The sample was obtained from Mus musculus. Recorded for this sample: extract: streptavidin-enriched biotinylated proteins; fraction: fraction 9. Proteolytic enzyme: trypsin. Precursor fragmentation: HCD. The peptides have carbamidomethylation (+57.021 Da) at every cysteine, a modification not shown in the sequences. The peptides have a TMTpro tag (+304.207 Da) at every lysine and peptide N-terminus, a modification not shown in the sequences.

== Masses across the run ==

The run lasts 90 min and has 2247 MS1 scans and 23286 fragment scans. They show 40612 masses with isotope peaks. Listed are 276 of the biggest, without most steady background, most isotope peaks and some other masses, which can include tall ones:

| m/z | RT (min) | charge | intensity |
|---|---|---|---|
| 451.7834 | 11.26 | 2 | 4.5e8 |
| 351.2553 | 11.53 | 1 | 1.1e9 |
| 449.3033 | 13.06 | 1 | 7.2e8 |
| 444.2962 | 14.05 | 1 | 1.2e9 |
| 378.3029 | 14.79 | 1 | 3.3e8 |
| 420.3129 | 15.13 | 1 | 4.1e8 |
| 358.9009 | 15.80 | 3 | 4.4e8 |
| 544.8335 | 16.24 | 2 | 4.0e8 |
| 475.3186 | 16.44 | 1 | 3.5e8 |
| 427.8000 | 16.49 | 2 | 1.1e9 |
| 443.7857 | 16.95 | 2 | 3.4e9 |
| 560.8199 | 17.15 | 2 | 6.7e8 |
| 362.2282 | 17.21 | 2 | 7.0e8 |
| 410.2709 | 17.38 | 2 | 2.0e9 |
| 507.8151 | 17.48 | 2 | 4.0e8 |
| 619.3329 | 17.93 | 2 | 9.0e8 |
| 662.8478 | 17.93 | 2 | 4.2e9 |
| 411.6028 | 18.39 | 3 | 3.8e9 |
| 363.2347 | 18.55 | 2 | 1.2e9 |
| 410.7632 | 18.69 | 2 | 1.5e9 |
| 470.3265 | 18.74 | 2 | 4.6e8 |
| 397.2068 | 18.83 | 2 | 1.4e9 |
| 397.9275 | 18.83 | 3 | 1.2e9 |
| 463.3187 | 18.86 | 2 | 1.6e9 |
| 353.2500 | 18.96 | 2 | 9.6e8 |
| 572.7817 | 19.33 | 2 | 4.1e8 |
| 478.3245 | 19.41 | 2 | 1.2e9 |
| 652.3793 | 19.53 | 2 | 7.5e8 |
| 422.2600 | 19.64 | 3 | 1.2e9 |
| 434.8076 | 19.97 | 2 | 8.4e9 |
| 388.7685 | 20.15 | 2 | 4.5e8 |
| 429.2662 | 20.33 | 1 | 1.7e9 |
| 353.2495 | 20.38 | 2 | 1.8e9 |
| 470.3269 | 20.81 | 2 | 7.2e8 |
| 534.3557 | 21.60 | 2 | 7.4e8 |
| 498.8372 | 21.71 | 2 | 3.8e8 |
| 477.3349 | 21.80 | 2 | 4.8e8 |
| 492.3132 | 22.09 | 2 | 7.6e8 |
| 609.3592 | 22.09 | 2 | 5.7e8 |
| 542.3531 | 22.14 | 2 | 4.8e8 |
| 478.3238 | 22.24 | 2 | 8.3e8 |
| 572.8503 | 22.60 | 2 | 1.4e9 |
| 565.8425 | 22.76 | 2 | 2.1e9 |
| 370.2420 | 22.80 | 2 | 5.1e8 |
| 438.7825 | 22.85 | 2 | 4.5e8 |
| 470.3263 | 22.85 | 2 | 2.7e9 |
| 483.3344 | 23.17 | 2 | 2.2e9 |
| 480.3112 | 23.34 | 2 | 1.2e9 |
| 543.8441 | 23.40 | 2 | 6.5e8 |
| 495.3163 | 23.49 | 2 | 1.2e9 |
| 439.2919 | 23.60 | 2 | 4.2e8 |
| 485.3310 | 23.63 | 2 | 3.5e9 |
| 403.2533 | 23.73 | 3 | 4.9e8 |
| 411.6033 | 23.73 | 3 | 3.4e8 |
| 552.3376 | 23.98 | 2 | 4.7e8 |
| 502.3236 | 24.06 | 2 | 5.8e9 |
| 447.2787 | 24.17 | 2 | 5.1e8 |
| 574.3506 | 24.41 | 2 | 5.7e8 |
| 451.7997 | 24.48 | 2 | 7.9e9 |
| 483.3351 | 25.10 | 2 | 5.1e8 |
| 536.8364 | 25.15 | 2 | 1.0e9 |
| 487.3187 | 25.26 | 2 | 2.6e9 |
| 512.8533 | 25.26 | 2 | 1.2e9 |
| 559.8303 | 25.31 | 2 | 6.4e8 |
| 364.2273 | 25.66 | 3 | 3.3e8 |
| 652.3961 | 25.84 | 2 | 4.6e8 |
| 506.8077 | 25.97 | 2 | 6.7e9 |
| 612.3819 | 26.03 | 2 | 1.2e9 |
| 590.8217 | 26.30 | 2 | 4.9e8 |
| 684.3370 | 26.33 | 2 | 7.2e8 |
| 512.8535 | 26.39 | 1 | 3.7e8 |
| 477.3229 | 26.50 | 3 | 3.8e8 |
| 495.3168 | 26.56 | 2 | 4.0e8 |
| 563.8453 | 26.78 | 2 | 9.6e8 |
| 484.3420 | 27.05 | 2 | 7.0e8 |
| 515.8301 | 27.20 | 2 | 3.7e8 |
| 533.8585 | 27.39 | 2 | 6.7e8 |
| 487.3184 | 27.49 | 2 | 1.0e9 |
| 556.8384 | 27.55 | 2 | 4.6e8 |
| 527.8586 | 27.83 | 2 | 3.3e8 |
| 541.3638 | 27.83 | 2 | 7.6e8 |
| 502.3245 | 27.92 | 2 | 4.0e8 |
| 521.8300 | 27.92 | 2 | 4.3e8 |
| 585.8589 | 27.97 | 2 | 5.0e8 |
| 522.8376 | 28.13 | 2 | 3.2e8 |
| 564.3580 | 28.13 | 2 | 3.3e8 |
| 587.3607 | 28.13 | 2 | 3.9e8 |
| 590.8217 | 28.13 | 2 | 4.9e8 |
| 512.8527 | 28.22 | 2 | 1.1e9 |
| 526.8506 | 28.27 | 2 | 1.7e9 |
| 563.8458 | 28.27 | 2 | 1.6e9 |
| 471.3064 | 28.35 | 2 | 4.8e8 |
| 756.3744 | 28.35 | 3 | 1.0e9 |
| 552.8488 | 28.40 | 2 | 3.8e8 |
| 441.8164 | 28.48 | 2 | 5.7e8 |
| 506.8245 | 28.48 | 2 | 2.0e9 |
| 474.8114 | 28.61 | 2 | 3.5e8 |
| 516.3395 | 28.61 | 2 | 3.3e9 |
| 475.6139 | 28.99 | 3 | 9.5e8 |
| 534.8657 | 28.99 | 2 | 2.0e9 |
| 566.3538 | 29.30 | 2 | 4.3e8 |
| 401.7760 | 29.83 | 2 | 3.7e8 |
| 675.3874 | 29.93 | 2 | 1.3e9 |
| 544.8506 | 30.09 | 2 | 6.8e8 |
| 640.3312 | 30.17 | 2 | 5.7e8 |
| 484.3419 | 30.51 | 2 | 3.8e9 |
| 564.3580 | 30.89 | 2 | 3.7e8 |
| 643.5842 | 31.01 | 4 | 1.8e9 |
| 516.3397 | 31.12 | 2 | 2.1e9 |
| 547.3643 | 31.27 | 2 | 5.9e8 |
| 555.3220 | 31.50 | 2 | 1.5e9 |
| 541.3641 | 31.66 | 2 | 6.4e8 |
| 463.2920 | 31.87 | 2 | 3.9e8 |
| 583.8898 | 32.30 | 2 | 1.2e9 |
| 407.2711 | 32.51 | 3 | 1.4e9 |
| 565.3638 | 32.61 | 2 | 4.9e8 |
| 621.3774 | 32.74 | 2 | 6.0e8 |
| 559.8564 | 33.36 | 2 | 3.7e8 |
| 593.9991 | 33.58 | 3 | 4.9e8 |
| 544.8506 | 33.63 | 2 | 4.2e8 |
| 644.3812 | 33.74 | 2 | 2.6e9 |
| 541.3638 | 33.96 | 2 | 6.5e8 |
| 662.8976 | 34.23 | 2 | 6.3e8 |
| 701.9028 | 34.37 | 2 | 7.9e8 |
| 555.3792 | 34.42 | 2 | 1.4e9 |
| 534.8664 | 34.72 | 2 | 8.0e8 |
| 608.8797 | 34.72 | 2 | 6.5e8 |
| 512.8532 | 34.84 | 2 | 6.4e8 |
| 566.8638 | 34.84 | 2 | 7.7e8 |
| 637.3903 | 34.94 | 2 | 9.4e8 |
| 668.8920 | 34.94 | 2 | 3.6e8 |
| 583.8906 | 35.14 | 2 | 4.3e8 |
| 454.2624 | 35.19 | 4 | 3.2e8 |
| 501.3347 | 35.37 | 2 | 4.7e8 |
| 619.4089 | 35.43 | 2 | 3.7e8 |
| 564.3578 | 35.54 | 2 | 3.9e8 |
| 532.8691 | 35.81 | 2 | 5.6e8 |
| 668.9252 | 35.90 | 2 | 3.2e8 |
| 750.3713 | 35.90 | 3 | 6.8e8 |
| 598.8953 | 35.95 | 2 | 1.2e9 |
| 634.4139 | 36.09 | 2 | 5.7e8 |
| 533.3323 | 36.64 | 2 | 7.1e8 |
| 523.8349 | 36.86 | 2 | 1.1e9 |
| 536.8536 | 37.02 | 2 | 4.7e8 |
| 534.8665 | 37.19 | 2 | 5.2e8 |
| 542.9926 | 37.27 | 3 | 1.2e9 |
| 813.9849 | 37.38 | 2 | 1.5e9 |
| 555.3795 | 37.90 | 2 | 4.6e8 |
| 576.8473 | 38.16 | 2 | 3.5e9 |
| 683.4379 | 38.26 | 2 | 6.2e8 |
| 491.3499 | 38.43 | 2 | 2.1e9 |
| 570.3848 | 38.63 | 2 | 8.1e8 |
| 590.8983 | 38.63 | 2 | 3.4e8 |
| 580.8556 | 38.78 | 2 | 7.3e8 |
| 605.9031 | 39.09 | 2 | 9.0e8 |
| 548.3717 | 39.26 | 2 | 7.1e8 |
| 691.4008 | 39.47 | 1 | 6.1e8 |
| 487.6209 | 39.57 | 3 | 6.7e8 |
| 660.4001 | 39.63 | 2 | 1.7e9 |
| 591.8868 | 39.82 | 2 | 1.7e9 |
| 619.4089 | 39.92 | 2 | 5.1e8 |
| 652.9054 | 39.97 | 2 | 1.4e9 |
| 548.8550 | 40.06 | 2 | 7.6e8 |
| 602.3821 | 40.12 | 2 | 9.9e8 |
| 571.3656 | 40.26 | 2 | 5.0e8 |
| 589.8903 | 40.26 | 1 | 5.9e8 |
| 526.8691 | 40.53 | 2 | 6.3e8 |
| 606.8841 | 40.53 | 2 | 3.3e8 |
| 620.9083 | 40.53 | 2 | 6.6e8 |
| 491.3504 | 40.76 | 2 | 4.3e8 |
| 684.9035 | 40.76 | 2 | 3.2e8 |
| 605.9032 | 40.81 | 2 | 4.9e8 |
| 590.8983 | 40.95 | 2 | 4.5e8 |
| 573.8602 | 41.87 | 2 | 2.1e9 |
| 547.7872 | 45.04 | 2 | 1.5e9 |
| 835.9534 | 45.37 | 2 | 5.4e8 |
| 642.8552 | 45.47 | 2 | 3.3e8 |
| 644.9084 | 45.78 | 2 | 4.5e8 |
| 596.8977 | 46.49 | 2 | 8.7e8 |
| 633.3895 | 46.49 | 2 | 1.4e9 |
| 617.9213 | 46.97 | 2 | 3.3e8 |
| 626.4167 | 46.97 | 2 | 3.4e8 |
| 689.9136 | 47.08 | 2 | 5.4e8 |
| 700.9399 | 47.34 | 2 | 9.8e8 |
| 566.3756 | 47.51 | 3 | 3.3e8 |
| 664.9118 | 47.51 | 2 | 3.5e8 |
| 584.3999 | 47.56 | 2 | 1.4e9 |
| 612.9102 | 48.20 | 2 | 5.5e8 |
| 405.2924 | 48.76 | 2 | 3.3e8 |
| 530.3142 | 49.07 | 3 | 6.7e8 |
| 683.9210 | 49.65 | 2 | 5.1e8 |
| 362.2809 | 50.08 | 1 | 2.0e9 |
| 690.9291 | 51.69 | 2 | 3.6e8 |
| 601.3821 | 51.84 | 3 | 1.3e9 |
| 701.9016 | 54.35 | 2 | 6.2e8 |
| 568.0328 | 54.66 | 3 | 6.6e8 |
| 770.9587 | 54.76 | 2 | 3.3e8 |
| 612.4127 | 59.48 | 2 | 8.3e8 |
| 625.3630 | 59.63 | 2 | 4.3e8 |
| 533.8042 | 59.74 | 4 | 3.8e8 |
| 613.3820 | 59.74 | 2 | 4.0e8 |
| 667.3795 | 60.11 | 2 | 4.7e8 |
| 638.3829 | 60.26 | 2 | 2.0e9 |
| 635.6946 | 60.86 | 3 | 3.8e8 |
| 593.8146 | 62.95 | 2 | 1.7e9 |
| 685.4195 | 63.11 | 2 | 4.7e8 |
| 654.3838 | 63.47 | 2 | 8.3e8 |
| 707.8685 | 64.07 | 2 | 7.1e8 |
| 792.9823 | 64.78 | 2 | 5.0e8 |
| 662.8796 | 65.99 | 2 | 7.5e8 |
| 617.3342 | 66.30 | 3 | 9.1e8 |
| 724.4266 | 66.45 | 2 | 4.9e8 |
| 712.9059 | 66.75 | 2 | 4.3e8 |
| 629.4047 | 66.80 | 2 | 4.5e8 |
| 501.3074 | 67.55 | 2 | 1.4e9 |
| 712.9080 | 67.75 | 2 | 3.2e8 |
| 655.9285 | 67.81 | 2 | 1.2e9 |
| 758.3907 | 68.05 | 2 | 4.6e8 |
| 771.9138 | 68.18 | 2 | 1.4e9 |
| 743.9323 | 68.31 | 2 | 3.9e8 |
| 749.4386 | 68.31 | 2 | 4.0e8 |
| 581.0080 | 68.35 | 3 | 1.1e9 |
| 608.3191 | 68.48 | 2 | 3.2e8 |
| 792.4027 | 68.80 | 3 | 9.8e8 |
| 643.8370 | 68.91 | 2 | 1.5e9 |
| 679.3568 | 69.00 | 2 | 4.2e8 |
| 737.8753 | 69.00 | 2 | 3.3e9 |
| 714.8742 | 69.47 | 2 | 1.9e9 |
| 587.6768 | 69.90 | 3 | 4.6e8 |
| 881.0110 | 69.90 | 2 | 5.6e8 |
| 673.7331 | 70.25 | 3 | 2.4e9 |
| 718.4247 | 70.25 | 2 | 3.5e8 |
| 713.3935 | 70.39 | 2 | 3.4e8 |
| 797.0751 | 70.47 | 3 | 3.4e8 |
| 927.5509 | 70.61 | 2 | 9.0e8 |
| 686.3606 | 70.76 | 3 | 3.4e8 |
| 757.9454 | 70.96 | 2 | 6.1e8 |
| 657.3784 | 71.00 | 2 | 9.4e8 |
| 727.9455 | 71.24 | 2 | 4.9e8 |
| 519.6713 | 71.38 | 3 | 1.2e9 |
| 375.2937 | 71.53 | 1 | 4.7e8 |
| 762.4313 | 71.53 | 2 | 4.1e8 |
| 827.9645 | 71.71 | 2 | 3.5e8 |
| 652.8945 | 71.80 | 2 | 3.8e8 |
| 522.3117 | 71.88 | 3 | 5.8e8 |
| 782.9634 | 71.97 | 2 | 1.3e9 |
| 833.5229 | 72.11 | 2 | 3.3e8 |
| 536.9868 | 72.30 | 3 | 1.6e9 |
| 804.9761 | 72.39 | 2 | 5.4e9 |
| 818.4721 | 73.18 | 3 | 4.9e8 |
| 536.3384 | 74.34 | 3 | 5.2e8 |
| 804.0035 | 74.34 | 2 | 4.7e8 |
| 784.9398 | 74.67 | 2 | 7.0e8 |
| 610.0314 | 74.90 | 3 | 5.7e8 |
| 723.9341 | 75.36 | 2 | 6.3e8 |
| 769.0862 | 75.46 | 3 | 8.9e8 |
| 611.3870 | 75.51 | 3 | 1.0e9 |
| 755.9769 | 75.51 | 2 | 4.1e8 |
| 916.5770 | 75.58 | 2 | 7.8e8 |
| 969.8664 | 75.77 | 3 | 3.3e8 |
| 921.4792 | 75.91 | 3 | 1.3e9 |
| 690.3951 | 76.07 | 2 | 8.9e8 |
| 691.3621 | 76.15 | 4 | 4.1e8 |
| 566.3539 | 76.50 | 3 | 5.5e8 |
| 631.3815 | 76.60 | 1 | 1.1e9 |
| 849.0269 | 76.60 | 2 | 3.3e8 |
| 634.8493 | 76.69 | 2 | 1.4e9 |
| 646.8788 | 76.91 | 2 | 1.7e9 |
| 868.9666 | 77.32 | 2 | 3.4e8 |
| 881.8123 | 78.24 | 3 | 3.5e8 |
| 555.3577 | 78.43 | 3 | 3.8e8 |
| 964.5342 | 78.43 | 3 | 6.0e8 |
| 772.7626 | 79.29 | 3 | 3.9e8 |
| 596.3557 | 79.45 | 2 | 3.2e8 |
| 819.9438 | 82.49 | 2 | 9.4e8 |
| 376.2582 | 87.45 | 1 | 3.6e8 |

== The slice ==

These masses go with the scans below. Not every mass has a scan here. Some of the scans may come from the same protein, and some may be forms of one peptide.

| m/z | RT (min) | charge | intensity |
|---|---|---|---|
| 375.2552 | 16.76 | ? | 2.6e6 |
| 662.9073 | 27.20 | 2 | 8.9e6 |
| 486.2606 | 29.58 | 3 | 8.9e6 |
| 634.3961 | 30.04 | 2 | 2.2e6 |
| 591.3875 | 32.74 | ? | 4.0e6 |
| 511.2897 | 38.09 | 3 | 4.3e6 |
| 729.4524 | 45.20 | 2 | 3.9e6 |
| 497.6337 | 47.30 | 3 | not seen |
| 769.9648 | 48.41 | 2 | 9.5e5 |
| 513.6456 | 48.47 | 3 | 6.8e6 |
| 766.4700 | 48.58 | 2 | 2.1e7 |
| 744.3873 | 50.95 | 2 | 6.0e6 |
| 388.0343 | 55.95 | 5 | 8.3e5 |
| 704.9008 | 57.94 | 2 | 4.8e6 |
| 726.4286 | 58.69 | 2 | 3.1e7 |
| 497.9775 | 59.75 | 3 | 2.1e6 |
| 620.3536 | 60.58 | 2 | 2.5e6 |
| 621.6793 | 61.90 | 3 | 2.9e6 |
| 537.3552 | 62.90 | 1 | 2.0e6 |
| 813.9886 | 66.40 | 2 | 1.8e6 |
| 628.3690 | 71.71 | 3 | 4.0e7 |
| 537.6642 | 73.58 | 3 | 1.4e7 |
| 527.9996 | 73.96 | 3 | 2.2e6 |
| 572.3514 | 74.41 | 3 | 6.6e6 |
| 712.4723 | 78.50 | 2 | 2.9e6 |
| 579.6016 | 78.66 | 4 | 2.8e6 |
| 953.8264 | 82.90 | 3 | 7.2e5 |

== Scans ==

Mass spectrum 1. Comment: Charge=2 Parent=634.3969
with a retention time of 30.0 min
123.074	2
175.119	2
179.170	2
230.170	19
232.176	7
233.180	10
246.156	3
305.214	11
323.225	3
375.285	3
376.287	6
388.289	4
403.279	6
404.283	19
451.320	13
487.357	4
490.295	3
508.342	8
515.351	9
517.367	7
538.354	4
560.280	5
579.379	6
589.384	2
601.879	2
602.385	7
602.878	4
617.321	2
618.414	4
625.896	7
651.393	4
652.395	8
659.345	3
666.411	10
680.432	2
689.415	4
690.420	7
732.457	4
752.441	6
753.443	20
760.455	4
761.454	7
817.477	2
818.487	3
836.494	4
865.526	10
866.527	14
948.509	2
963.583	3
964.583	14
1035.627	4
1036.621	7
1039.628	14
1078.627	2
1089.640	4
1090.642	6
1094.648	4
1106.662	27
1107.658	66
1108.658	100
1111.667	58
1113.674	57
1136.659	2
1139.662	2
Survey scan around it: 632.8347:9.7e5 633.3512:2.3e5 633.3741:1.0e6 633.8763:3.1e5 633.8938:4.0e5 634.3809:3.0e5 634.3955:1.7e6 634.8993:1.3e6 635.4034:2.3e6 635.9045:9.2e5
Peaks accounted for: {"cleaved tag": 305.214, "y1": 451.320, "a2": 487.357, "y2": 508.342, "b2": 515.351, "y3": 579.379, "b3": 602.385, "y4": 666.411, "b4": 689.415, "a5": 732.457, "y5": 753.443, "b5": 760.455, "b6": 817.477, "y6": 866.527}
Assignment: PLSSAGK
Confidence in the match: 0.99

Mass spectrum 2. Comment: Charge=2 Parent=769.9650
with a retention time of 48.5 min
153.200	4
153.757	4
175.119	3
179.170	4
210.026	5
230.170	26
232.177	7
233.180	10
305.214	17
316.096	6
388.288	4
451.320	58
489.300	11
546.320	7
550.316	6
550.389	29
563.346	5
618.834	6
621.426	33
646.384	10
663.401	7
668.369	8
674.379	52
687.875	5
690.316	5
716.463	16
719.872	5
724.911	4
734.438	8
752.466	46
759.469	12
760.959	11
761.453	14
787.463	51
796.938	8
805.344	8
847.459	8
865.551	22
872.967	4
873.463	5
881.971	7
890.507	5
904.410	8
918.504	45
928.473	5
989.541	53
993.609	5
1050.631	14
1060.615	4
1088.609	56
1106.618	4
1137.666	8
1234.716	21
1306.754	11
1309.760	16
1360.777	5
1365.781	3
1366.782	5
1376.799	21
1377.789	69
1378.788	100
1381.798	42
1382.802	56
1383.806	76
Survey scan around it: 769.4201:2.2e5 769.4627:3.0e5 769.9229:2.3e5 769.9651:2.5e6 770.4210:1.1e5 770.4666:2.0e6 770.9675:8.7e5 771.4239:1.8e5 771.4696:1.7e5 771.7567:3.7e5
Peaks accounted for: {"cleaved tag": 305.214, "y1": 451.320, "b2": 489.300, "b3": 546.320, "y2": 550.389, "y3": 621.426, "a4": 646.384, "b4": 674.379, "y4": 752.466, "a5": 759.469, "parent-H2O²⁺": 760.959, "parent-NH3²⁺": 761.453, "b5": 787.463, "y5": 865.551, "a6": 890.507, "b6": 918.504, "b7": 989.541, "y6": 993.609, "y7": 1050.631, "a8": 1060.615, "b8": 1088.609, "y8": 1137.666}
Assignment: PSGQIMAVK
Confidence in the match: 0.99

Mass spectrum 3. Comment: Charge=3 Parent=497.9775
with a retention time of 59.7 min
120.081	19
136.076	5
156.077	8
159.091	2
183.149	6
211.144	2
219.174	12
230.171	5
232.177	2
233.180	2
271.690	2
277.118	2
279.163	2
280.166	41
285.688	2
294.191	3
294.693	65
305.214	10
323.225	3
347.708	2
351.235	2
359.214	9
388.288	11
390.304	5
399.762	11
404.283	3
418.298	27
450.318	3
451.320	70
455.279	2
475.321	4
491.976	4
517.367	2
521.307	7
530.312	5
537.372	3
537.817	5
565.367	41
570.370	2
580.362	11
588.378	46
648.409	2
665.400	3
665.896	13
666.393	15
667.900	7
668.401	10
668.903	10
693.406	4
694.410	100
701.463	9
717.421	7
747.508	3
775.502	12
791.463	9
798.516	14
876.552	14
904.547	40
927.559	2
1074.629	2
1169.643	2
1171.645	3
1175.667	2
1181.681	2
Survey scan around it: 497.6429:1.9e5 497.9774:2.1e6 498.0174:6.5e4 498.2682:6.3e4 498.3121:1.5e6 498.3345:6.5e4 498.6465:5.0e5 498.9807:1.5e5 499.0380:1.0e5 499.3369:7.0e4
Peaks accounted for: {"imm(F)": 120.081, "int. PL-CO": 183.149, "int. PL": 211.144, "int. FE": 277.118, "y2²⁺": 294.693, "cleaved tag": 305.214, "y3²⁺": 351.235, "a1": 390.304, "y4²⁺": 399.762, "b1": 418.298, "y1": 451.320, "y5-H2O²⁺": 455.279, "parent-H2O³⁺": 491.976, "b6²⁺": 521.307, "a2": 537.372, "y6²⁺": 537.817, "b2": 565.367, "y2-H2O": 570.370, "y2": 588.378, "b3": 694.410, "y3": 701.463, "b4": 791.463, "y4": 798.516, "a5": 876.552, "b5": 904.547, "y5": 927.559, "y6": 1074.629}
Assignment: IFEPLHK
Confidence in the match: 0.99

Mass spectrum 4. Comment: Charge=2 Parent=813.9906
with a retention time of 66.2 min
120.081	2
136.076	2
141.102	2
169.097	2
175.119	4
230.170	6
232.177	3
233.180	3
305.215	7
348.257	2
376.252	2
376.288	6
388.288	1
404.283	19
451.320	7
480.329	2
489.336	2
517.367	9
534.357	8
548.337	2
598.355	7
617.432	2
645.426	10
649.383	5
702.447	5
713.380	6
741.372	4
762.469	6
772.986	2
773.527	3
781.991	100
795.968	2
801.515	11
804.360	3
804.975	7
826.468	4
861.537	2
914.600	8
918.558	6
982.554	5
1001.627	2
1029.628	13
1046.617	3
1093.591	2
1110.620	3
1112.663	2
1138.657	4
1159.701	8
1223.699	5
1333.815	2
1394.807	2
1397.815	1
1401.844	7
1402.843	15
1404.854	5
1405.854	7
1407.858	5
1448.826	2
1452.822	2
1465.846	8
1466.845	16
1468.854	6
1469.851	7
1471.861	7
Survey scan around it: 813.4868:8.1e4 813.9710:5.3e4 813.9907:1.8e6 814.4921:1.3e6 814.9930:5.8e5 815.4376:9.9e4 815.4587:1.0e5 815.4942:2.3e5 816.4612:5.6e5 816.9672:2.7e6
Peaks accounted for: {"cleaved tag": 305.215, "a1": 376.288, "b1": 404.283, "y1": 451.320, "b2": 517.367, "y2-CH4SO": 534.357, "y2": 598.355, "a3": 617.432, "b3": 645.426, "y3-CH4SO": 649.383, "b4": 702.447, "y3": 713.380, "y4-CH4SO": 762.469, "parent-CH4SO²⁺": 781.991, "b5": 801.515, "y4": 826.468, "y5-CH4SO": 861.537, "b6": 914.600, "y6-CH4SO": 918.558, "y6": 982.554, "a7": 1001.627, "b7": 1029.628, "y7-CH4SO": 1046.617, "y7-NH3": 1093.591, "y7": 1110.620, "b8-CH4SO": 1112.663, "y8-CH4SO": 1159.701, "y8": 1223.699}
Assignment: VLQGVIDM(+15.99)K
Confidence in the match: 0.99

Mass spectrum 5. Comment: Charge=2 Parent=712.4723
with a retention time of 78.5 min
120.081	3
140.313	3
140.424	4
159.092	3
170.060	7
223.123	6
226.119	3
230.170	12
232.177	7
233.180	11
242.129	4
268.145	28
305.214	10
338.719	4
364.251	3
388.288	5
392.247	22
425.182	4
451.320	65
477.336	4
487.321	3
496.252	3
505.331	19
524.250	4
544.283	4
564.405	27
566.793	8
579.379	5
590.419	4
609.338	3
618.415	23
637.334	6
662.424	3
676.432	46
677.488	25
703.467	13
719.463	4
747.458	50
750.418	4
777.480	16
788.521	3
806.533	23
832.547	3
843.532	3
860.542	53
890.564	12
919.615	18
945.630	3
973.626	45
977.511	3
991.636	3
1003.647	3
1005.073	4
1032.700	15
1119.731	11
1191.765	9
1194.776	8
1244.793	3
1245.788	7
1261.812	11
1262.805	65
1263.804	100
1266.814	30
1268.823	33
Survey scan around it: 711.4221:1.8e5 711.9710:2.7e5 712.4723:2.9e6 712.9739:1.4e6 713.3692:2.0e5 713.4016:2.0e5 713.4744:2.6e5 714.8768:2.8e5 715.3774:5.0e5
Peaks accounted for: {"cleaved tag": 305.214, "a1": 364.251, "b1": 392.247, "y1": 451.320, "a2": 477.336, "b2-H2O": 487.321, "b2": 505.331, "y2": 564.405, "a3": 590.419, "b3": 618.415, "y3": 677.488, "parent-H2O²⁺": 703.467, "a4": 719.463, "b4": 747.458, "y4-H2O": 788.521, "y4": 806.533, "a5": 832.547, "b5": 860.542, "y5": 919.615, "a6": 945.630, "b6": 973.626, "y6": 1032.700}
Assignment: SLLELIK
Confidence in the match: 0.65
Could also be: SLLELLK - 0.25

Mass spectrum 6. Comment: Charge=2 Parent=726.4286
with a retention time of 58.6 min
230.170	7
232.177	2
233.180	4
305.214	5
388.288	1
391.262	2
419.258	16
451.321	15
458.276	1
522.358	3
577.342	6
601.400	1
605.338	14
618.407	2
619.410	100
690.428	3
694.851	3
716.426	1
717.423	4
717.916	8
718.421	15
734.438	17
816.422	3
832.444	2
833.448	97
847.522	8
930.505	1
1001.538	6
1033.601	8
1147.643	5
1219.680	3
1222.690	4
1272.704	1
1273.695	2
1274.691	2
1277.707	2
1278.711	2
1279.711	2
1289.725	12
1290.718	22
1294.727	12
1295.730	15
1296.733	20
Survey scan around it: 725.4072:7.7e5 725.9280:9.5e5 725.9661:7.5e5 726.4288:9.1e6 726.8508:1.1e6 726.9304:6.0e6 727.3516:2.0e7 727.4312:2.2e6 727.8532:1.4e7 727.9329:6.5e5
Peaks accounted for: {"cleaved tag": 305.214, "a1": 391.262, "b1": 419.258, "y1": 451.321, "y2": 522.358, "a2": 577.342, "y3-H2O": 601.400, "b2": 605.338, "y3": 619.410, "a3": 690.428, "y4-H2O": 716.426, "parent-H2O²⁺": 717.423, "parent-NH3²⁺": 717.916, "b3": 718.421, "y4": 734.438, "b4-NH3": 816.422, "b4": 833.448, "y5": 847.522, "b5": 930.505, "b6": 1001.538, "y6": 1033.601}
Assignment: NWLDPAK
Confidence in the match: 0.99

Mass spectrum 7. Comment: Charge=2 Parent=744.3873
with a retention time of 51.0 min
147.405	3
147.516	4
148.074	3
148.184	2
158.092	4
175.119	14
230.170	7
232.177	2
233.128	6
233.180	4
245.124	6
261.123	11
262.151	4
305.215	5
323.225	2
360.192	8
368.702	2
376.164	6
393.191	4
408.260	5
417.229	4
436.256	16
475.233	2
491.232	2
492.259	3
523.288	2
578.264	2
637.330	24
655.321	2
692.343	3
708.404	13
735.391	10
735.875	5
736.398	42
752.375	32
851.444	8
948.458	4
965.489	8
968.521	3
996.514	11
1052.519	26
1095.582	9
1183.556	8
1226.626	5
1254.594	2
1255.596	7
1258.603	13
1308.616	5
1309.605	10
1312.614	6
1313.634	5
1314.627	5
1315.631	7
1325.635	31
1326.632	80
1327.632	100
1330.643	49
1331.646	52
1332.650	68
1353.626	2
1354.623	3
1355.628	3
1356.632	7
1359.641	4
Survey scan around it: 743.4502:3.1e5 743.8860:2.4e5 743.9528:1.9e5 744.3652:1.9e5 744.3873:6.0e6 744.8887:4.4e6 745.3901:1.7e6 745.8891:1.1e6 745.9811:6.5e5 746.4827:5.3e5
Peaks accounted for: {"y1-NH3": 158.092, "y1": 175.119, "y2-NH3": 245.124, "y2": 262.151, "cleaved tag": 305.215, "int. VPY": 360.192, "y3-NH3": 376.164, "y3": 393.191, "a1": 408.260, "b1": 436.256, "y4-NH3": 475.233, "int. PYVM": 491.232, "y4": 492.259, "b2": 523.288, "int. PYVMS": 578.264, "b3": 637.330, "y5": 655.321, "a4": 708.404, "parent-NH3²⁺": 735.875, "b4": 736.398, "y6": 752.375, "y7": 851.444, "y8-NH3": 948.458, "y8": 965.489, "a6": 968.521, "b6": 996.514, "y9": 1052.519, "b7": 1095.582, "b8": 1226.626}
Assignment: MSNVPYVMSR
Confidence in the match: 0.99

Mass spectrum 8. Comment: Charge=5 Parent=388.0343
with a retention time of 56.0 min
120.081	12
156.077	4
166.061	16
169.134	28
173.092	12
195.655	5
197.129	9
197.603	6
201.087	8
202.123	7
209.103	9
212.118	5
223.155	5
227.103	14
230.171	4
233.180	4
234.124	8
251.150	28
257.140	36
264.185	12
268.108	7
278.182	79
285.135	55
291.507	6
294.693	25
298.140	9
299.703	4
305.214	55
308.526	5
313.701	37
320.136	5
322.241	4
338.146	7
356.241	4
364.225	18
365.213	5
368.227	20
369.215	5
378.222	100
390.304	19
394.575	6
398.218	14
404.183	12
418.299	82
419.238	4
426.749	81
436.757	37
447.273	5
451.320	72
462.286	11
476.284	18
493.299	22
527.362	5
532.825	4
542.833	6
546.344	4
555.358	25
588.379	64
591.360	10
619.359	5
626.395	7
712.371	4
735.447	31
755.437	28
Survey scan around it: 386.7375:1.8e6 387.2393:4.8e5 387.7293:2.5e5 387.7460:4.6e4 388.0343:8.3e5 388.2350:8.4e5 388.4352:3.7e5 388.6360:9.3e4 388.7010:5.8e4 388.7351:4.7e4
Peaks accounted for: {"imm(F)": 120.081, "int. PV-CO": 169.134, "int. AE-CO": 173.092, "int. PV": 197.129, "int. AE": 201.087, "int. HA": 209.103, "int. IH-CO": 223.155, "int. EP": 227.103, "int. IH": 251.150, "int. HF-CO": 257.140, "b2²⁺": 278.182, "int. HF": 285.135, "y4³⁺": 291.507, "y2²⁺": 294.693, "int. AEP": 298.140, "cleaved tag": 305.214, "b3²⁺": 313.701, "int. HAE-H2O": 320.136, "int. HAE": 338.146, "y3²⁺": 368.227, "b4-H2O²⁺": 369.215, "b4²⁺": 378.222, "a1": 390.304, "y7³⁺": 394.575, "int. IHF": 398.218, "b1": 418.299, "b5²⁺": 426.749, "y4²⁺": 436.757, "int. PVIH": 447.273, "y1": 451.320, "b6²⁺": 476.284, "y5²⁺": 493.299, "a2": 527.362, "b7²⁺": 532.825, "y6²⁺": 542.833, "b2": 555.358, "y2": 588.379, "y7²⁺": 591.360, "b3": 626.395, "y3": 735.447, "b4": 755.437}
Assignment: IHAEPVIHFHK
Confidence in the match: 0.99

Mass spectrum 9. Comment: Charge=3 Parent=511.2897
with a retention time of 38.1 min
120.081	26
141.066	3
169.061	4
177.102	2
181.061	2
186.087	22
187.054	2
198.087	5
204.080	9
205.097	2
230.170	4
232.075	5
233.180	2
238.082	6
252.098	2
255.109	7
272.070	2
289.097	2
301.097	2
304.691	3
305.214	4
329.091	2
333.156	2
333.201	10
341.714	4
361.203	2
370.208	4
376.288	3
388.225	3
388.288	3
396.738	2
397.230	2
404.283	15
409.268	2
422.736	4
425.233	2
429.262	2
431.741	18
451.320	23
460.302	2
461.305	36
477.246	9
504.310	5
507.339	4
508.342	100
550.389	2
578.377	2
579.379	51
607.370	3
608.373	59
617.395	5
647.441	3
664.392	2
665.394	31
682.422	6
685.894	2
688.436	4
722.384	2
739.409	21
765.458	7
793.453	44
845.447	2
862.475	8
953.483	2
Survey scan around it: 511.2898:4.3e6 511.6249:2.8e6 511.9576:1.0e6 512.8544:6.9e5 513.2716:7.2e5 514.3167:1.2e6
Peaks accounted for: {"imm(F)": 120.081, "int. GF-CO": 177.102, "int. GQ": 186.087, "int. CA-CO": 204.080, "int. GF": 205.097, "int. CA": 232.075, "int. QC": 289.097, "cleaved tag": 305.214, "int. FGQ": 333.156, "y4²⁺": 370.208, "a1": 376.288, "b1": 404.283, "y1": 451.320, "b2": 461.305, "y2": 508.342, "y3": 579.379, "b3": 608.373, "b4": 665.394, "y4-NH3": 722.384, "y4": 739.409, "a5": 765.458, "b5": 793.453, "b6": 953.483}
Assignment: VGFGQCAGK
Confidence in the match: 0.99

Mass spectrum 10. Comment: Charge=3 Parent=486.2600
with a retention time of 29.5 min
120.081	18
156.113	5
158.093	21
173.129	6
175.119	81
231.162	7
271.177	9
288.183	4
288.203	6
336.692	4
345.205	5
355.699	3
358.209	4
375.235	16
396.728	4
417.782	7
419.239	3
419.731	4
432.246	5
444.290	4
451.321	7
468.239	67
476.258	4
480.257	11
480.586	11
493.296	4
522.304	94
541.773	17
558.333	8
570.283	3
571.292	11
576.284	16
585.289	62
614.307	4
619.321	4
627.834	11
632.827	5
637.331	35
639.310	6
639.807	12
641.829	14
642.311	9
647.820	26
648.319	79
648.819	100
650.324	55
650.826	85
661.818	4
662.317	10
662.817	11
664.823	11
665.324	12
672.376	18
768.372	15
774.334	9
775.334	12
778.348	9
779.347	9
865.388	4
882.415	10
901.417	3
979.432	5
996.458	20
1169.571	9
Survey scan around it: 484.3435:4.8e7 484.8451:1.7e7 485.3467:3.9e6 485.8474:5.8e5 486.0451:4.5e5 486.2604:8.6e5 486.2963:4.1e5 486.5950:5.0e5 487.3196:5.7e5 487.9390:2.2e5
Peaks accounted for: {"imm(F)": 120.081, "y1-NH3": 158.093, "y1": 175.119, "b1²⁺": 231.162, "y2-NH3": 271.177, "b2²⁺": 288.183, "y2": 288.203, "b3-NH3²⁺": 336.692, "b3²⁺": 345.205, "y3-NH3": 358.209, "y3": 375.235, "b5²⁺": 468.239, "parent-H2O³⁺": 480.257, "parent-NH3³⁺": 480.586, "y4": 522.304, "b6²⁺": 541.773, "b2-NH3": 558.333, "b7-H2O²⁺": 576.284, "b7²⁺": 585.289, "y5-H2O": 619.321, "b8-H2O²⁺": 632.827, "y5": 637.331, "b8²⁺": 641.829, "b3-NH3": 672.376, "y6": 768.372, "y7-NH3": 865.388, "y7": 882.415, "y8-NH3": 979.432, "y8": 996.458, "b7": 1169.571}
Assignment: RNNMDFSIR
Confidence in the match: 0.99

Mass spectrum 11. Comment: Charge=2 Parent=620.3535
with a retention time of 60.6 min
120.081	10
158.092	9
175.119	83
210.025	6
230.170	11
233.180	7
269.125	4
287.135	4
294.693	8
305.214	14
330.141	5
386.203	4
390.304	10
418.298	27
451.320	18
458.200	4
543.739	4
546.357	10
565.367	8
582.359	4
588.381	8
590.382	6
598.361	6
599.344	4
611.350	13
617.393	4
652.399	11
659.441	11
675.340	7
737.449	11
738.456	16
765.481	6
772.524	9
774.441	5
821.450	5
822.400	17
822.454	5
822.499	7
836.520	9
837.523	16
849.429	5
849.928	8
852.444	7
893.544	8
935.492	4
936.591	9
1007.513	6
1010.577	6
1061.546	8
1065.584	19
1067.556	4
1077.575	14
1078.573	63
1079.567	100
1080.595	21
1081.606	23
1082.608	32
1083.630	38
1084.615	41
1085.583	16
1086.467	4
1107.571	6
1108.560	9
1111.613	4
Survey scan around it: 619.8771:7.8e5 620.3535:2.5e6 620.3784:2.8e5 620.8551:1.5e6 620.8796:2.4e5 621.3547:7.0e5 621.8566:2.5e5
Peaks accounted for: {"imm(F)": 120.081, "y1-NH3": 158.092, "y1": 175.119, "cleaved tag": 305.214, "y3-NH3": 330.141, "a1": 390.304, "b1": 418.298, "y5-NH3": 458.200, "b2": 565.367, "parent-H2O²⁺": 611.350, "b3": 652.399, "y7": 675.340, "b4": 765.481, "y8": 822.400, "b5": 822.499, "b6": 893.544, "b8": 1065.584}
Assignment: LFSLGAGDR
Confidence in the match: 0.99
Looks chimeric with: ITAFVVER, charge 2, m/z 619.88; its peaks: b3 590.382, b4 737.449, y7 821.450, b5 836.520

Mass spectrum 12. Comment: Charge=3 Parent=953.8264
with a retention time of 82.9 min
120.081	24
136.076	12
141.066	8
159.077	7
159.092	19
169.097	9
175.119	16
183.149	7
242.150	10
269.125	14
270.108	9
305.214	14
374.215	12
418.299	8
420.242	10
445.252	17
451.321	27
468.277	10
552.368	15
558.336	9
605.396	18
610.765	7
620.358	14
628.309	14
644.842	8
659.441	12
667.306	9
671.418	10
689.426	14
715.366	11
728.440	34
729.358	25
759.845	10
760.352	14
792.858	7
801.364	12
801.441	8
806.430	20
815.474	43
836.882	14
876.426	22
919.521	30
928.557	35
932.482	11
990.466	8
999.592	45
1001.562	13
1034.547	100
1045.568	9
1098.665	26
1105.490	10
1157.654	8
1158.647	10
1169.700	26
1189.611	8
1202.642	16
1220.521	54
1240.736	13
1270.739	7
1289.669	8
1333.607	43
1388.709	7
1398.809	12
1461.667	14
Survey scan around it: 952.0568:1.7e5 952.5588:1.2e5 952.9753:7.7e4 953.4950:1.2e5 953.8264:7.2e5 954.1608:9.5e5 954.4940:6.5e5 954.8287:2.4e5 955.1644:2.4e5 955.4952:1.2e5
Peaks accounted for: {"imm(F)": 120.081, "imm(Y)": 136.076, "int. GT-H2O": 141.066, "int. GT": 159.077, "y1": 175.119, "int. IQ": 242.150, "cleaved tag": 305.214, "y3": 374.215, "y4": 445.252, "b1": 468.277, "y5": 558.336, "b2": 628.309, "y6": 671.418, "y7": 728.440, "b3": 729.358, "y8": 815.474, "b4": 876.426, "y9": 928.557, "b5": 990.466, "y10": 999.592, "y11": 1098.665, "b6": 1105.490, "y12": 1169.700, "b7": 1220.521, "y13": 1240.736, "b8": 1333.607, "y15": 1398.809, "b9": 1461.667}
Assignment: YCTFNDDIQGTAAVALSGLLAAQR
Confidence in the match: 0.99

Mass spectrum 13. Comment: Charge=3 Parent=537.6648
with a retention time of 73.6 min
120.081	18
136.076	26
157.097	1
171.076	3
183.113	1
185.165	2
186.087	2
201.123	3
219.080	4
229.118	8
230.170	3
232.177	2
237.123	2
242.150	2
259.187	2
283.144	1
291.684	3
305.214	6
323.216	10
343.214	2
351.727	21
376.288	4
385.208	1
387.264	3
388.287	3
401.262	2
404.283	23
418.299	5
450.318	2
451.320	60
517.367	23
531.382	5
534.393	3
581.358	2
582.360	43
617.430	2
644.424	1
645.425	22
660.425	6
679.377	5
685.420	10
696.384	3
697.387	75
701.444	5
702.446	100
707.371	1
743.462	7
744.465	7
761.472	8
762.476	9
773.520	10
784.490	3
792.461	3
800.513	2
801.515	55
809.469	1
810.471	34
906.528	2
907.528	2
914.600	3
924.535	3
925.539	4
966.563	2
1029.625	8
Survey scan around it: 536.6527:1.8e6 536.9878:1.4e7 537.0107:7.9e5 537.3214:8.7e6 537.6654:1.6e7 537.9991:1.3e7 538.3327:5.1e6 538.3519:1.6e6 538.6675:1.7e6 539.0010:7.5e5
Against scan 4, the neutral mass is about 15.99 Da lighter. Recurring here: scan 4's b1, b2, b3, b4, b5, b6, b7 and y1. Shifted by that mass: scan 4's y2 to 582.360, y3 to 697.387, y4 to 810.471, y6 to 966.563.
Peaks accounted for: {"int. GV": 157.097, "int. QG": 186.087, "int. ID-CO": 201.123, "int. ID": 229.118, "int. LQ": 242.150, "y2²⁺": 291.684, "cleaved tag": 305.214, "a1": 376.288, "int. GVID": 385.208, "b1": 404.283, "y1": 451.320, "b2": 517.367, "y2": 582.360, "a3": 617.430, "b3": 645.425, "y3-H2O": 679.377, "b4-NH3": 685.420, "y3": 697.387, "b4": 702.446, "a5": 773.520, "b5-NH3": 784.490, "y4-H2O": 792.461, "b5": 801.515, "y4": 810.471, "b6": 914.600, "y6": 966.563, "b7": 1029.625}
Assignment: VLQGVIDMK
Confidence in the match: 0.99

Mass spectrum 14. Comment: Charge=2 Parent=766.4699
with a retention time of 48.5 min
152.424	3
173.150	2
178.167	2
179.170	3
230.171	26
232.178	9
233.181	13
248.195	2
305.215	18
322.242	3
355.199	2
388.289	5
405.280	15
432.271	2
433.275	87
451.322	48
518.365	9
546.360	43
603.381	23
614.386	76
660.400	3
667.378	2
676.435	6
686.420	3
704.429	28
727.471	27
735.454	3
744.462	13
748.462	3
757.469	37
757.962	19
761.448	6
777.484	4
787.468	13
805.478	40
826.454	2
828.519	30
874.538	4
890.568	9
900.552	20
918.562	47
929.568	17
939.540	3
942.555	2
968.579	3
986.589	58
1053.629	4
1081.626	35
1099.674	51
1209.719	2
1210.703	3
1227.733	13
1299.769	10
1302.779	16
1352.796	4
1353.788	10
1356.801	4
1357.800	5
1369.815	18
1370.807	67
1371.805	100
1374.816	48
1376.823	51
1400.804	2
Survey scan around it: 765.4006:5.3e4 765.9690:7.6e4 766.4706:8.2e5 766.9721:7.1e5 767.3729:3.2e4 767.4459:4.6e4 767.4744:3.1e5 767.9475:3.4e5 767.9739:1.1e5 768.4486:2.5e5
Peaks accounted for: {"cleaved tag": 305.215, "a1": 405.280, "b1": 433.275, "y1": 451.322, "b3": 603.381, "y2": 614.386, "a4": 676.435, "b4-H2O": 686.420, "b4": 704.429, "y3": 727.471, "parent-H2O²⁺": 757.469, "parent-NH3²⁺": 757.962, "a5": 777.484, "b5-H2O": 787.468, "b5": 805.478, "y4": 828.519, "a6": 890.568, "b6-H2O": 900.552, "b6": 918.562, "y5": 929.568, "a7": 1053.629, "b7": 1081.626, "y7": 1099.674}
Assignment: QVATTIYK
Confidence in the match: 0.65
Could also be: none of these - 0.35

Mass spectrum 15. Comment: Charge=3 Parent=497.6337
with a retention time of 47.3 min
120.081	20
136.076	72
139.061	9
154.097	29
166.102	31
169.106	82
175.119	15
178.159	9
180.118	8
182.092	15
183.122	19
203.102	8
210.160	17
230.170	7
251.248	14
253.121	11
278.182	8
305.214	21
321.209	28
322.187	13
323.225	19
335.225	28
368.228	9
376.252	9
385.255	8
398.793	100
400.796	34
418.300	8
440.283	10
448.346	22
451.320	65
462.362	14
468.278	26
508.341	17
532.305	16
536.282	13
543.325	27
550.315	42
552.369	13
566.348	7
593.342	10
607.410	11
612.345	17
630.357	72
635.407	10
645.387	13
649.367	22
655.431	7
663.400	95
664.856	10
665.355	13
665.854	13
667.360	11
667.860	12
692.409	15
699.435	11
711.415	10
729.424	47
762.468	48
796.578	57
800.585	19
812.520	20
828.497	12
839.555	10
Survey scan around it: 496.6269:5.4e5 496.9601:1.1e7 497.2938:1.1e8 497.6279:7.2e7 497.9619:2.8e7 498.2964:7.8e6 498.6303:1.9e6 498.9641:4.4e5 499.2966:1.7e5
Peaks accounted for: {"y1": 175.119, "cleaved tag": 305.214, "y3-NH3": 368.228, "b1": 376.252, "y3": 385.255, "b3-H2O": 532.305, "y5": 543.325, "b3": 550.315, "y6-H2O": 612.345, "y6": 630.357, "a4": 635.407, "b4-H2O": 645.387, "b4": 663.400, "y7-H2O": 711.415, "y7": 729.424, "b5": 762.468, "y8": 828.497}
Assignment: ASSIVVSGTPIR
Confidence in the match: 0.99

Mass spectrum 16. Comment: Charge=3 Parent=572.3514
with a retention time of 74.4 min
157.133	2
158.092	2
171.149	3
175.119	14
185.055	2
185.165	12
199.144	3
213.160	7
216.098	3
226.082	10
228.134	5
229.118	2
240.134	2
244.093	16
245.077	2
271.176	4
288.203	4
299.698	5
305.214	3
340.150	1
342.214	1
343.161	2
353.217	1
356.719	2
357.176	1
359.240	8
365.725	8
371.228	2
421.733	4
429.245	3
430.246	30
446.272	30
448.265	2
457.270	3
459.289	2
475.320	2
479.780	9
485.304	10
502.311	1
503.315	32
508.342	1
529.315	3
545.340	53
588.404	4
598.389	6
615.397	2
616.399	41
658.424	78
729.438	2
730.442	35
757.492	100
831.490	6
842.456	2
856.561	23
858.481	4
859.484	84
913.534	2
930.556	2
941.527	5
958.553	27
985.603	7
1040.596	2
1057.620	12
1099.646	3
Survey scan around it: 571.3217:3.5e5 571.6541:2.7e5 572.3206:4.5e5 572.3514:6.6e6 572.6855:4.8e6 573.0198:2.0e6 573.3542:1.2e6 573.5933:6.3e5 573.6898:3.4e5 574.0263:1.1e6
Peaks accounted for: {"y1-NH3": 158.092, "int. VV-CO": 171.149, "y1": 175.119, "int. VI-CO": 185.165, "int. VV": 199.144, "int. VI": 213.160, "int. NE-CO": 216.098, "int. NE-H2O": 226.082, "int. LN": 228.134, "int. EV": 229.118, "int. NE": 244.093, "y2-NH3": 271.176, "y2": 288.203, "cleaved tag": 305.214, "y3-NH3": 342.214, "int. NEV": 343.161, "int. LNE": 357.176, "y3": 359.240, "int. IVSA": 371.228, "y4-NH3": 429.245, "y4": 446.272, "a2": 475.320, "b2-H2O": 485.304, "b2": 503.315, "y5": 545.340, "a3": 588.404, "b3-H2O": 598.389, "b3": 616.399, "y6": 658.424, "b4": 730.442, "y7": 757.492, "a5": 831.490, "b5-NH3": 842.456, "y8": 856.561, "b5": 859.484, "a6": 930.556, "b6-NH3": 941.527, "b6": 958.553, "y9": 985.603, "b7-NH3": 1040.596, "b7": 1057.620, "y10": 1099.646}
Assignment: PTLNEVVIVSAIR
Confidence in the match: 0.99

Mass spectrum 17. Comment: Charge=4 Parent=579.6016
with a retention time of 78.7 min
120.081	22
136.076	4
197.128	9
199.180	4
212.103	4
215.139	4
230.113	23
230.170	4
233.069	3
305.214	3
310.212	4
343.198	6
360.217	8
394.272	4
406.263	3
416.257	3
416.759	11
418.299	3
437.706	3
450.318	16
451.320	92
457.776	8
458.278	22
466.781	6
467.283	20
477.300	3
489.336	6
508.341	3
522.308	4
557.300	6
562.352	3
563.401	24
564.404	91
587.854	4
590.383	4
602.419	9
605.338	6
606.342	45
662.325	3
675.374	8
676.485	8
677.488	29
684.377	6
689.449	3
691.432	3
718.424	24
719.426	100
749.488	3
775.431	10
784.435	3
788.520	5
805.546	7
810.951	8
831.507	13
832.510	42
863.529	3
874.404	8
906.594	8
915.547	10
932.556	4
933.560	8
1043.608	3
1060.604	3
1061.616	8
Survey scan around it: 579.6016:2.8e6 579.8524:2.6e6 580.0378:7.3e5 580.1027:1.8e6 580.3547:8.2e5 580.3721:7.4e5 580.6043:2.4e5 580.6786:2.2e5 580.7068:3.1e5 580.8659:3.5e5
Peaks accounted for: {"cleaved tag": 305.214, "b1": 418.299, "y1": 451.320, "b2": 489.336, "y2": 564.404, "b10-H2O²⁺": 675.374, "y3": 677.488, "b10²⁺": 684.377, "b12-H2O²⁺": 775.431, "b12²⁺": 784.435, "b13-H2O²⁺": 810.951}
Assignment: IAPVHIDTESISALIK
Confidence in the match: 0.80
Could also be: none of these - 0.20

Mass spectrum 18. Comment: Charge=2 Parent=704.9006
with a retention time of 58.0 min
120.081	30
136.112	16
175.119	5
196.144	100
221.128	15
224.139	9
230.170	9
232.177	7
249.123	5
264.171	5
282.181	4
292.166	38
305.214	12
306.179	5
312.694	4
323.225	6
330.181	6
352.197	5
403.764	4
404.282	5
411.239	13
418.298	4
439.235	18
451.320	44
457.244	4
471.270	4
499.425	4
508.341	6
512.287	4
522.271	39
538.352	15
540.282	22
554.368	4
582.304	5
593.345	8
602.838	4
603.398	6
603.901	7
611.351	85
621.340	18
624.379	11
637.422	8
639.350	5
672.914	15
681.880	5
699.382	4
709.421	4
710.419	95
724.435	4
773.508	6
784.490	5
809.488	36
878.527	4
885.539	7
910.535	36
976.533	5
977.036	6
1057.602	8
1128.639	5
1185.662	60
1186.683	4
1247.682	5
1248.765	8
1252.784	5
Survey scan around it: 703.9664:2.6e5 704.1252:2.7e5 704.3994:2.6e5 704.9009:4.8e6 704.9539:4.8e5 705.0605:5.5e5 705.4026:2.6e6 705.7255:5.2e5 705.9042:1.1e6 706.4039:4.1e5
Peaks accounted for: none
Assignment: none found

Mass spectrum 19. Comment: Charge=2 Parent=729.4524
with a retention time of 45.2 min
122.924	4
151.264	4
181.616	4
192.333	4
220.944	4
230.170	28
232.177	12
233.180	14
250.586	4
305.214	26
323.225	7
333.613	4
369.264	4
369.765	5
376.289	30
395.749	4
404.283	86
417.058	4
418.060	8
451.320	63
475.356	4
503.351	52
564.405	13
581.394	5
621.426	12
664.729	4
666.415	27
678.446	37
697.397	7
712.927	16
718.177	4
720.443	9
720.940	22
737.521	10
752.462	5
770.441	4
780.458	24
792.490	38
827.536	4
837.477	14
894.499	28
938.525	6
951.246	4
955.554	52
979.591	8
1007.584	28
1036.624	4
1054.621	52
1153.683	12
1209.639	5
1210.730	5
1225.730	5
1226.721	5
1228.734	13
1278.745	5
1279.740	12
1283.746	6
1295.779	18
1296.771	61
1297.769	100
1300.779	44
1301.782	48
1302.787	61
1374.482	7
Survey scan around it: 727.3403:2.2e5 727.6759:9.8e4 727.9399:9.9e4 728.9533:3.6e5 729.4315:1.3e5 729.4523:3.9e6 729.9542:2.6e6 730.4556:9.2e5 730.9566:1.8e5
Peaks accounted for: {"cleaved tag": 305.214, "a1": 376.289, "b1": 404.283, "y1": 451.320, "a2": 475.356, "b2": 503.351, "y2": 564.405, "y3": 621.426, "b3": 666.415, "y4": 678.446, "parent-H2O²⁺": 720.443, "parent-NH3²⁺": 720.940, "a4": 752.462, "b4": 780.458, "y5": 792.490, "b5": 837.477, "b6": 894.499, "y6-NH3": 938.525, "y6": 955.554, "a7": 979.591, "b7": 1007.584, "y7": 1054.621}
Assignment: VVYNGGIK
Confidence in the match: 0.99

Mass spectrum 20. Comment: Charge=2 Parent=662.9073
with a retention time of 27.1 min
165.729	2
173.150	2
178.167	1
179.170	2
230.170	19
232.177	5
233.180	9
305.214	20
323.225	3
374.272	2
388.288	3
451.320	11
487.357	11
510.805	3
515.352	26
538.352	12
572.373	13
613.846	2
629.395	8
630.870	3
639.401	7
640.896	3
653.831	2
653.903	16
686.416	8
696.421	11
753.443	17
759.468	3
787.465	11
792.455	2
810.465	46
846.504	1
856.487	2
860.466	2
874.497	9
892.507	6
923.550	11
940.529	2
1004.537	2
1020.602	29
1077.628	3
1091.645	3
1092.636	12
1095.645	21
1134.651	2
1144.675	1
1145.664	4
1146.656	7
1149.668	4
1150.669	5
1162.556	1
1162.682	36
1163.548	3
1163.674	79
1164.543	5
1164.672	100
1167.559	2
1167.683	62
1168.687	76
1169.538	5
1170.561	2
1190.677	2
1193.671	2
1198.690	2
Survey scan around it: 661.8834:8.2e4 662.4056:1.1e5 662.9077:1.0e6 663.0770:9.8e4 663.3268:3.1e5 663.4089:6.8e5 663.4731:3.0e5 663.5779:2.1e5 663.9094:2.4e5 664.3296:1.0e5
Peaks accounted for: {"cleaved tag": 305.214, "a1": 374.272, "y1": 451.320, "a2": 487.357, "b2": 515.352, "y2": 538.352, "b3": 572.373, "b4": 629.395, "y3": 639.401, "parent-H2O²⁺": 653.903, "b5": 686.416, "y4": 696.421, "y5": 753.443, "a6": 759.468, "b6": 787.465, "y6-H2O": 792.455, "y6": 810.465, "a7": 846.504, "b7-H2O": 856.487, "b7": 874.497, "y7": 923.550}
Assignment: PLGGGTSK
Confidence in the match: 0.99

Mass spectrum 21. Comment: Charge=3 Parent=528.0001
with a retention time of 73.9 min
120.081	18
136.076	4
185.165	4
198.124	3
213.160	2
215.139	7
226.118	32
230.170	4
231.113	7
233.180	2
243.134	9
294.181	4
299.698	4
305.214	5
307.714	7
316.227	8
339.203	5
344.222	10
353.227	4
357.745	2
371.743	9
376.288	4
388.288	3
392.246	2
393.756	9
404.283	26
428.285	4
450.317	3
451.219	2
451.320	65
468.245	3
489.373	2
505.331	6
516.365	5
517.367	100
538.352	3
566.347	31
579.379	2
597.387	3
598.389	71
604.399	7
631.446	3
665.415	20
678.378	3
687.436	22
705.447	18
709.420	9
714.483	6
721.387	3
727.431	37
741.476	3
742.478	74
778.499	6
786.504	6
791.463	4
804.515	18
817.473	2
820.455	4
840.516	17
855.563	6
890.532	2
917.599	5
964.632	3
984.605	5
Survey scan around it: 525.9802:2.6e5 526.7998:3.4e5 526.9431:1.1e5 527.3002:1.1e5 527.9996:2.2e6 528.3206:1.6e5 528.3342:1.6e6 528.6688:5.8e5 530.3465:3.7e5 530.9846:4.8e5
Peaks accounted for: {"imm(F)": 120.081, "int. PQ-CO": 198.124, "int. LE-CO": 215.139, "int. PQ": 226.118, "int. LE": 243.134, "y2²⁺": 299.698, "cleaved tag": 305.214, "int. LPQ": 339.203, "a1": 376.288, "b1": 404.283, "y1": 451.320, "int. PQLE": 468.245, "a2": 489.373, "b2": 517.367, "y2": 598.389, "y3-H2O": 709.420, "a4": 714.483, "y3": 727.431, "b4": 742.478, "y4": 840.516, "b5": 855.563, "b6": 984.605}
Assignment: VLPQLEFK
Confidence in the match: 0.99

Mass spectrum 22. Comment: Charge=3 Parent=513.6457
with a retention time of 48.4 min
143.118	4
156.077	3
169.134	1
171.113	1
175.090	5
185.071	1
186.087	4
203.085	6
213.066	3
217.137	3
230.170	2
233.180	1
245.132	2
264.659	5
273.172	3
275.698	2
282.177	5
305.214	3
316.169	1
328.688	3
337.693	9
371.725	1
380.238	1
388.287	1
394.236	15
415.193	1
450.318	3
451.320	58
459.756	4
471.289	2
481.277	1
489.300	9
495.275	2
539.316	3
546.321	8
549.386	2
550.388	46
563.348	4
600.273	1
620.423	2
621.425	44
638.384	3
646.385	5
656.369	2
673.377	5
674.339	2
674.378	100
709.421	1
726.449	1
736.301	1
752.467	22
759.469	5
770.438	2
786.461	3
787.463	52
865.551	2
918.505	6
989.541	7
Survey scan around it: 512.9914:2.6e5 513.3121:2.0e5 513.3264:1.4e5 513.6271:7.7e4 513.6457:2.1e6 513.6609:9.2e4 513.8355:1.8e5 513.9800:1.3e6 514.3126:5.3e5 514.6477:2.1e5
Same neutral mass as scan 2, in a different charge state and at about the same time. Recurring here: scan 2's b5, b6, b7, y1, y2, y3, y4 and y5.
Peaks accounted for: {"int. AV-CO": 143.118, "int. AV": 171.113, "int. MA-CO": 175.090, "int. GQ": 186.087, "int. MA": 203.085, "int. IM-CO": 217.137, "int. IM": 245.132, "y2²⁺": 275.698, "cleaved tag": 305.214, "int. IMA": 316.169, "y1": 451.320, "b2-H2O": 471.289, "b2": 489.300, "b3": 546.321, "y2": 550.388, "y3": 621.425, "a4": 646.385, "b4-H2O": 656.369, "b4": 674.378, "y4": 752.467, "a5": 759.469, "b5-NH3": 770.438, "b5": 787.463, "y5": 865.551, "b6": 918.505, "b7": 989.541}
Assignment: PSGQIMAVK
Confidence in the match: 0.99

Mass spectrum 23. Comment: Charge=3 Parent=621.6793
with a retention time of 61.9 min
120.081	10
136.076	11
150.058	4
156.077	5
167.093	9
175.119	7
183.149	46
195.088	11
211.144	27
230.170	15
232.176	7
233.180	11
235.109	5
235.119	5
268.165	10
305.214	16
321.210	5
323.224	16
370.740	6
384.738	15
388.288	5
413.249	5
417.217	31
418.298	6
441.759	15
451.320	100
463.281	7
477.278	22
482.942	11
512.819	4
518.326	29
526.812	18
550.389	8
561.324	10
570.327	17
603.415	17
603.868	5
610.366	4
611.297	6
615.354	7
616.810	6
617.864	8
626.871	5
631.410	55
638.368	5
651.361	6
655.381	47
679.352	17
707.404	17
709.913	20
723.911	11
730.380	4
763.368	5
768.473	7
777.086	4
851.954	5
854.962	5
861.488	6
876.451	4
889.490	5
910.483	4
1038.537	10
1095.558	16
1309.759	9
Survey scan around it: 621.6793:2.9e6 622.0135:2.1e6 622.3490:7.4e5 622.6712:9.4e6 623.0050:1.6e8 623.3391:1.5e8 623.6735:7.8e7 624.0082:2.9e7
Peaks accounted for: {"y1": 150.058, "int. HG-CO": 167.093, "int. PI-CO": 183.149, "int. HG": 195.088, "int. PI": 211.144, "int. HP": 235.119, "int. PIG": 268.165, "cleaved tag": 305.214, "b4²⁺": 384.738, "b5²⁺": 413.249, "y4": 417.217, "b6²⁺": 441.759, "b7²⁺": 477.278, "b2": 518.326, "b8²⁺": 526.812, "b9-H2O²⁺": 561.324, "b9²⁺": 570.327, "a3": 603.415, "y6": 611.297, "y13²⁺": 616.810, "b10-H2O²⁺": 617.864, "b10²⁺": 626.871, "b3": 631.410, "b11²⁺": 655.381, "b12²⁺": 723.911, "y15²⁺": 730.380, "b4": 768.473, "y9": 910.483, "y11": 1038.537, "y12": 1095.558, "b11": 1309.759}
Assignment: VNIHGGAVSLGHPIGM
Confidence in the match: 0.99

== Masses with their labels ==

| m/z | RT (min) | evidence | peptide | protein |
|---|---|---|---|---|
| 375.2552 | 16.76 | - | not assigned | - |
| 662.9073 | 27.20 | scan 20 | PLGGGTSK | Pds5b |
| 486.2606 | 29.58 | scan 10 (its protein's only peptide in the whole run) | RNNMDFSIR | Sirpa (rests on one peptide) |
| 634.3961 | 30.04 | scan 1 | PLSSAGK | Pds5b |
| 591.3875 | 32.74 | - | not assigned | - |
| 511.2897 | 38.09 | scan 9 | VGFGQCAGK | Fah |
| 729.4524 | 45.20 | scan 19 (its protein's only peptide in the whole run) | VVYNGGIK | As3mt (rests on one peptide) |
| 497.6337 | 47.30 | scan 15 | ASSIVVSGTPIR | Fah |
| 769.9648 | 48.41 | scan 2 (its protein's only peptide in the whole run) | PSGQIMAVK | Map2k4 (or a close relative) (rests on one peptide) |
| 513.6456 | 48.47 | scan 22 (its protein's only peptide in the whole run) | PSGQIMAVK | Map2k4 (or a close relative) (rests on one peptide) |
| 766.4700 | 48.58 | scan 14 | QVATTIYK (uncertain) | - |
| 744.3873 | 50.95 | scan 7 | MSNVPYVMSR | Acat1 |
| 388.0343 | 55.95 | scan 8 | IHAEPVIHFHK | Sbf2 |
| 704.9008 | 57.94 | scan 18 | not assigned | - |
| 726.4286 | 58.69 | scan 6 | NWLDPAK | Epb41l3 (or a close relative) |
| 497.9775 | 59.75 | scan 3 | IFEPLHK | Pds5b |
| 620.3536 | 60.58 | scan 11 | LFSLGAGDR | Sbf2 |
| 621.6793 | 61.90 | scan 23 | VNIHGGAVSLGHPIGM | Acat1 |
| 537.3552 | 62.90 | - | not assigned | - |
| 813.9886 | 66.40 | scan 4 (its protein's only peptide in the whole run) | VLQGVIDM(+15.99)K | Armc8 (rests on one peptide) |
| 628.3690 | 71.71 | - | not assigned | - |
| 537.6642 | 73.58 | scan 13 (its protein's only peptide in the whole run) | VLQGVIDMK | Armc8 (rests on one peptide) |
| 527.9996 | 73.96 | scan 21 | VLPQLEFK | Pds5b |
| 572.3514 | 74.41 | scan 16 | PTLNEVVIVSAIR | Acat1 |
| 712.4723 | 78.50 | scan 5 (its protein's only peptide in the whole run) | SLLELIK (I or L uncertain) | Washc4 (or a close relative) (rests on one peptide) |
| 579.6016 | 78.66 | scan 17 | IAPVHIDTESISALIK (uncertain) | Pds5b, if the peptide is right |
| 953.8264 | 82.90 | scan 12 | YCTFNDDIQGTAAVALSGLLAAQR | Me2 |

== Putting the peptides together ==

- Scans 1, 3, 20 and 21: 4 peptides of Sister chromatid cohesion protein PDS5 homolog B (Pds5b, Q4VA53). These scans cover residues 273-280, 747-753, 1137-1143 and 1294-1301 of its 1446 residues. Scan 17 may belong here too.
- Scans 7, 16 and 23: 3 peptides of Acetyl-CoA acetyltransferase, mitochondrial (Acat1, Q8QZT1). These scans cover residues 34-46, 153-162 and 371-386 of its 424 residues.
- Scans 8 and 11: 2 peptides of Myotubularin-related protein 13 (Sbf2, E9PXF8). These scans cover residues 173-181 and 379-389 of its 1872 residues.
- Scans 9 and 15: 2 peptides of Fumarylacetoacetase (Fah, P35505). These scans cover residues 163-174 and 403-411 of its 419 residues.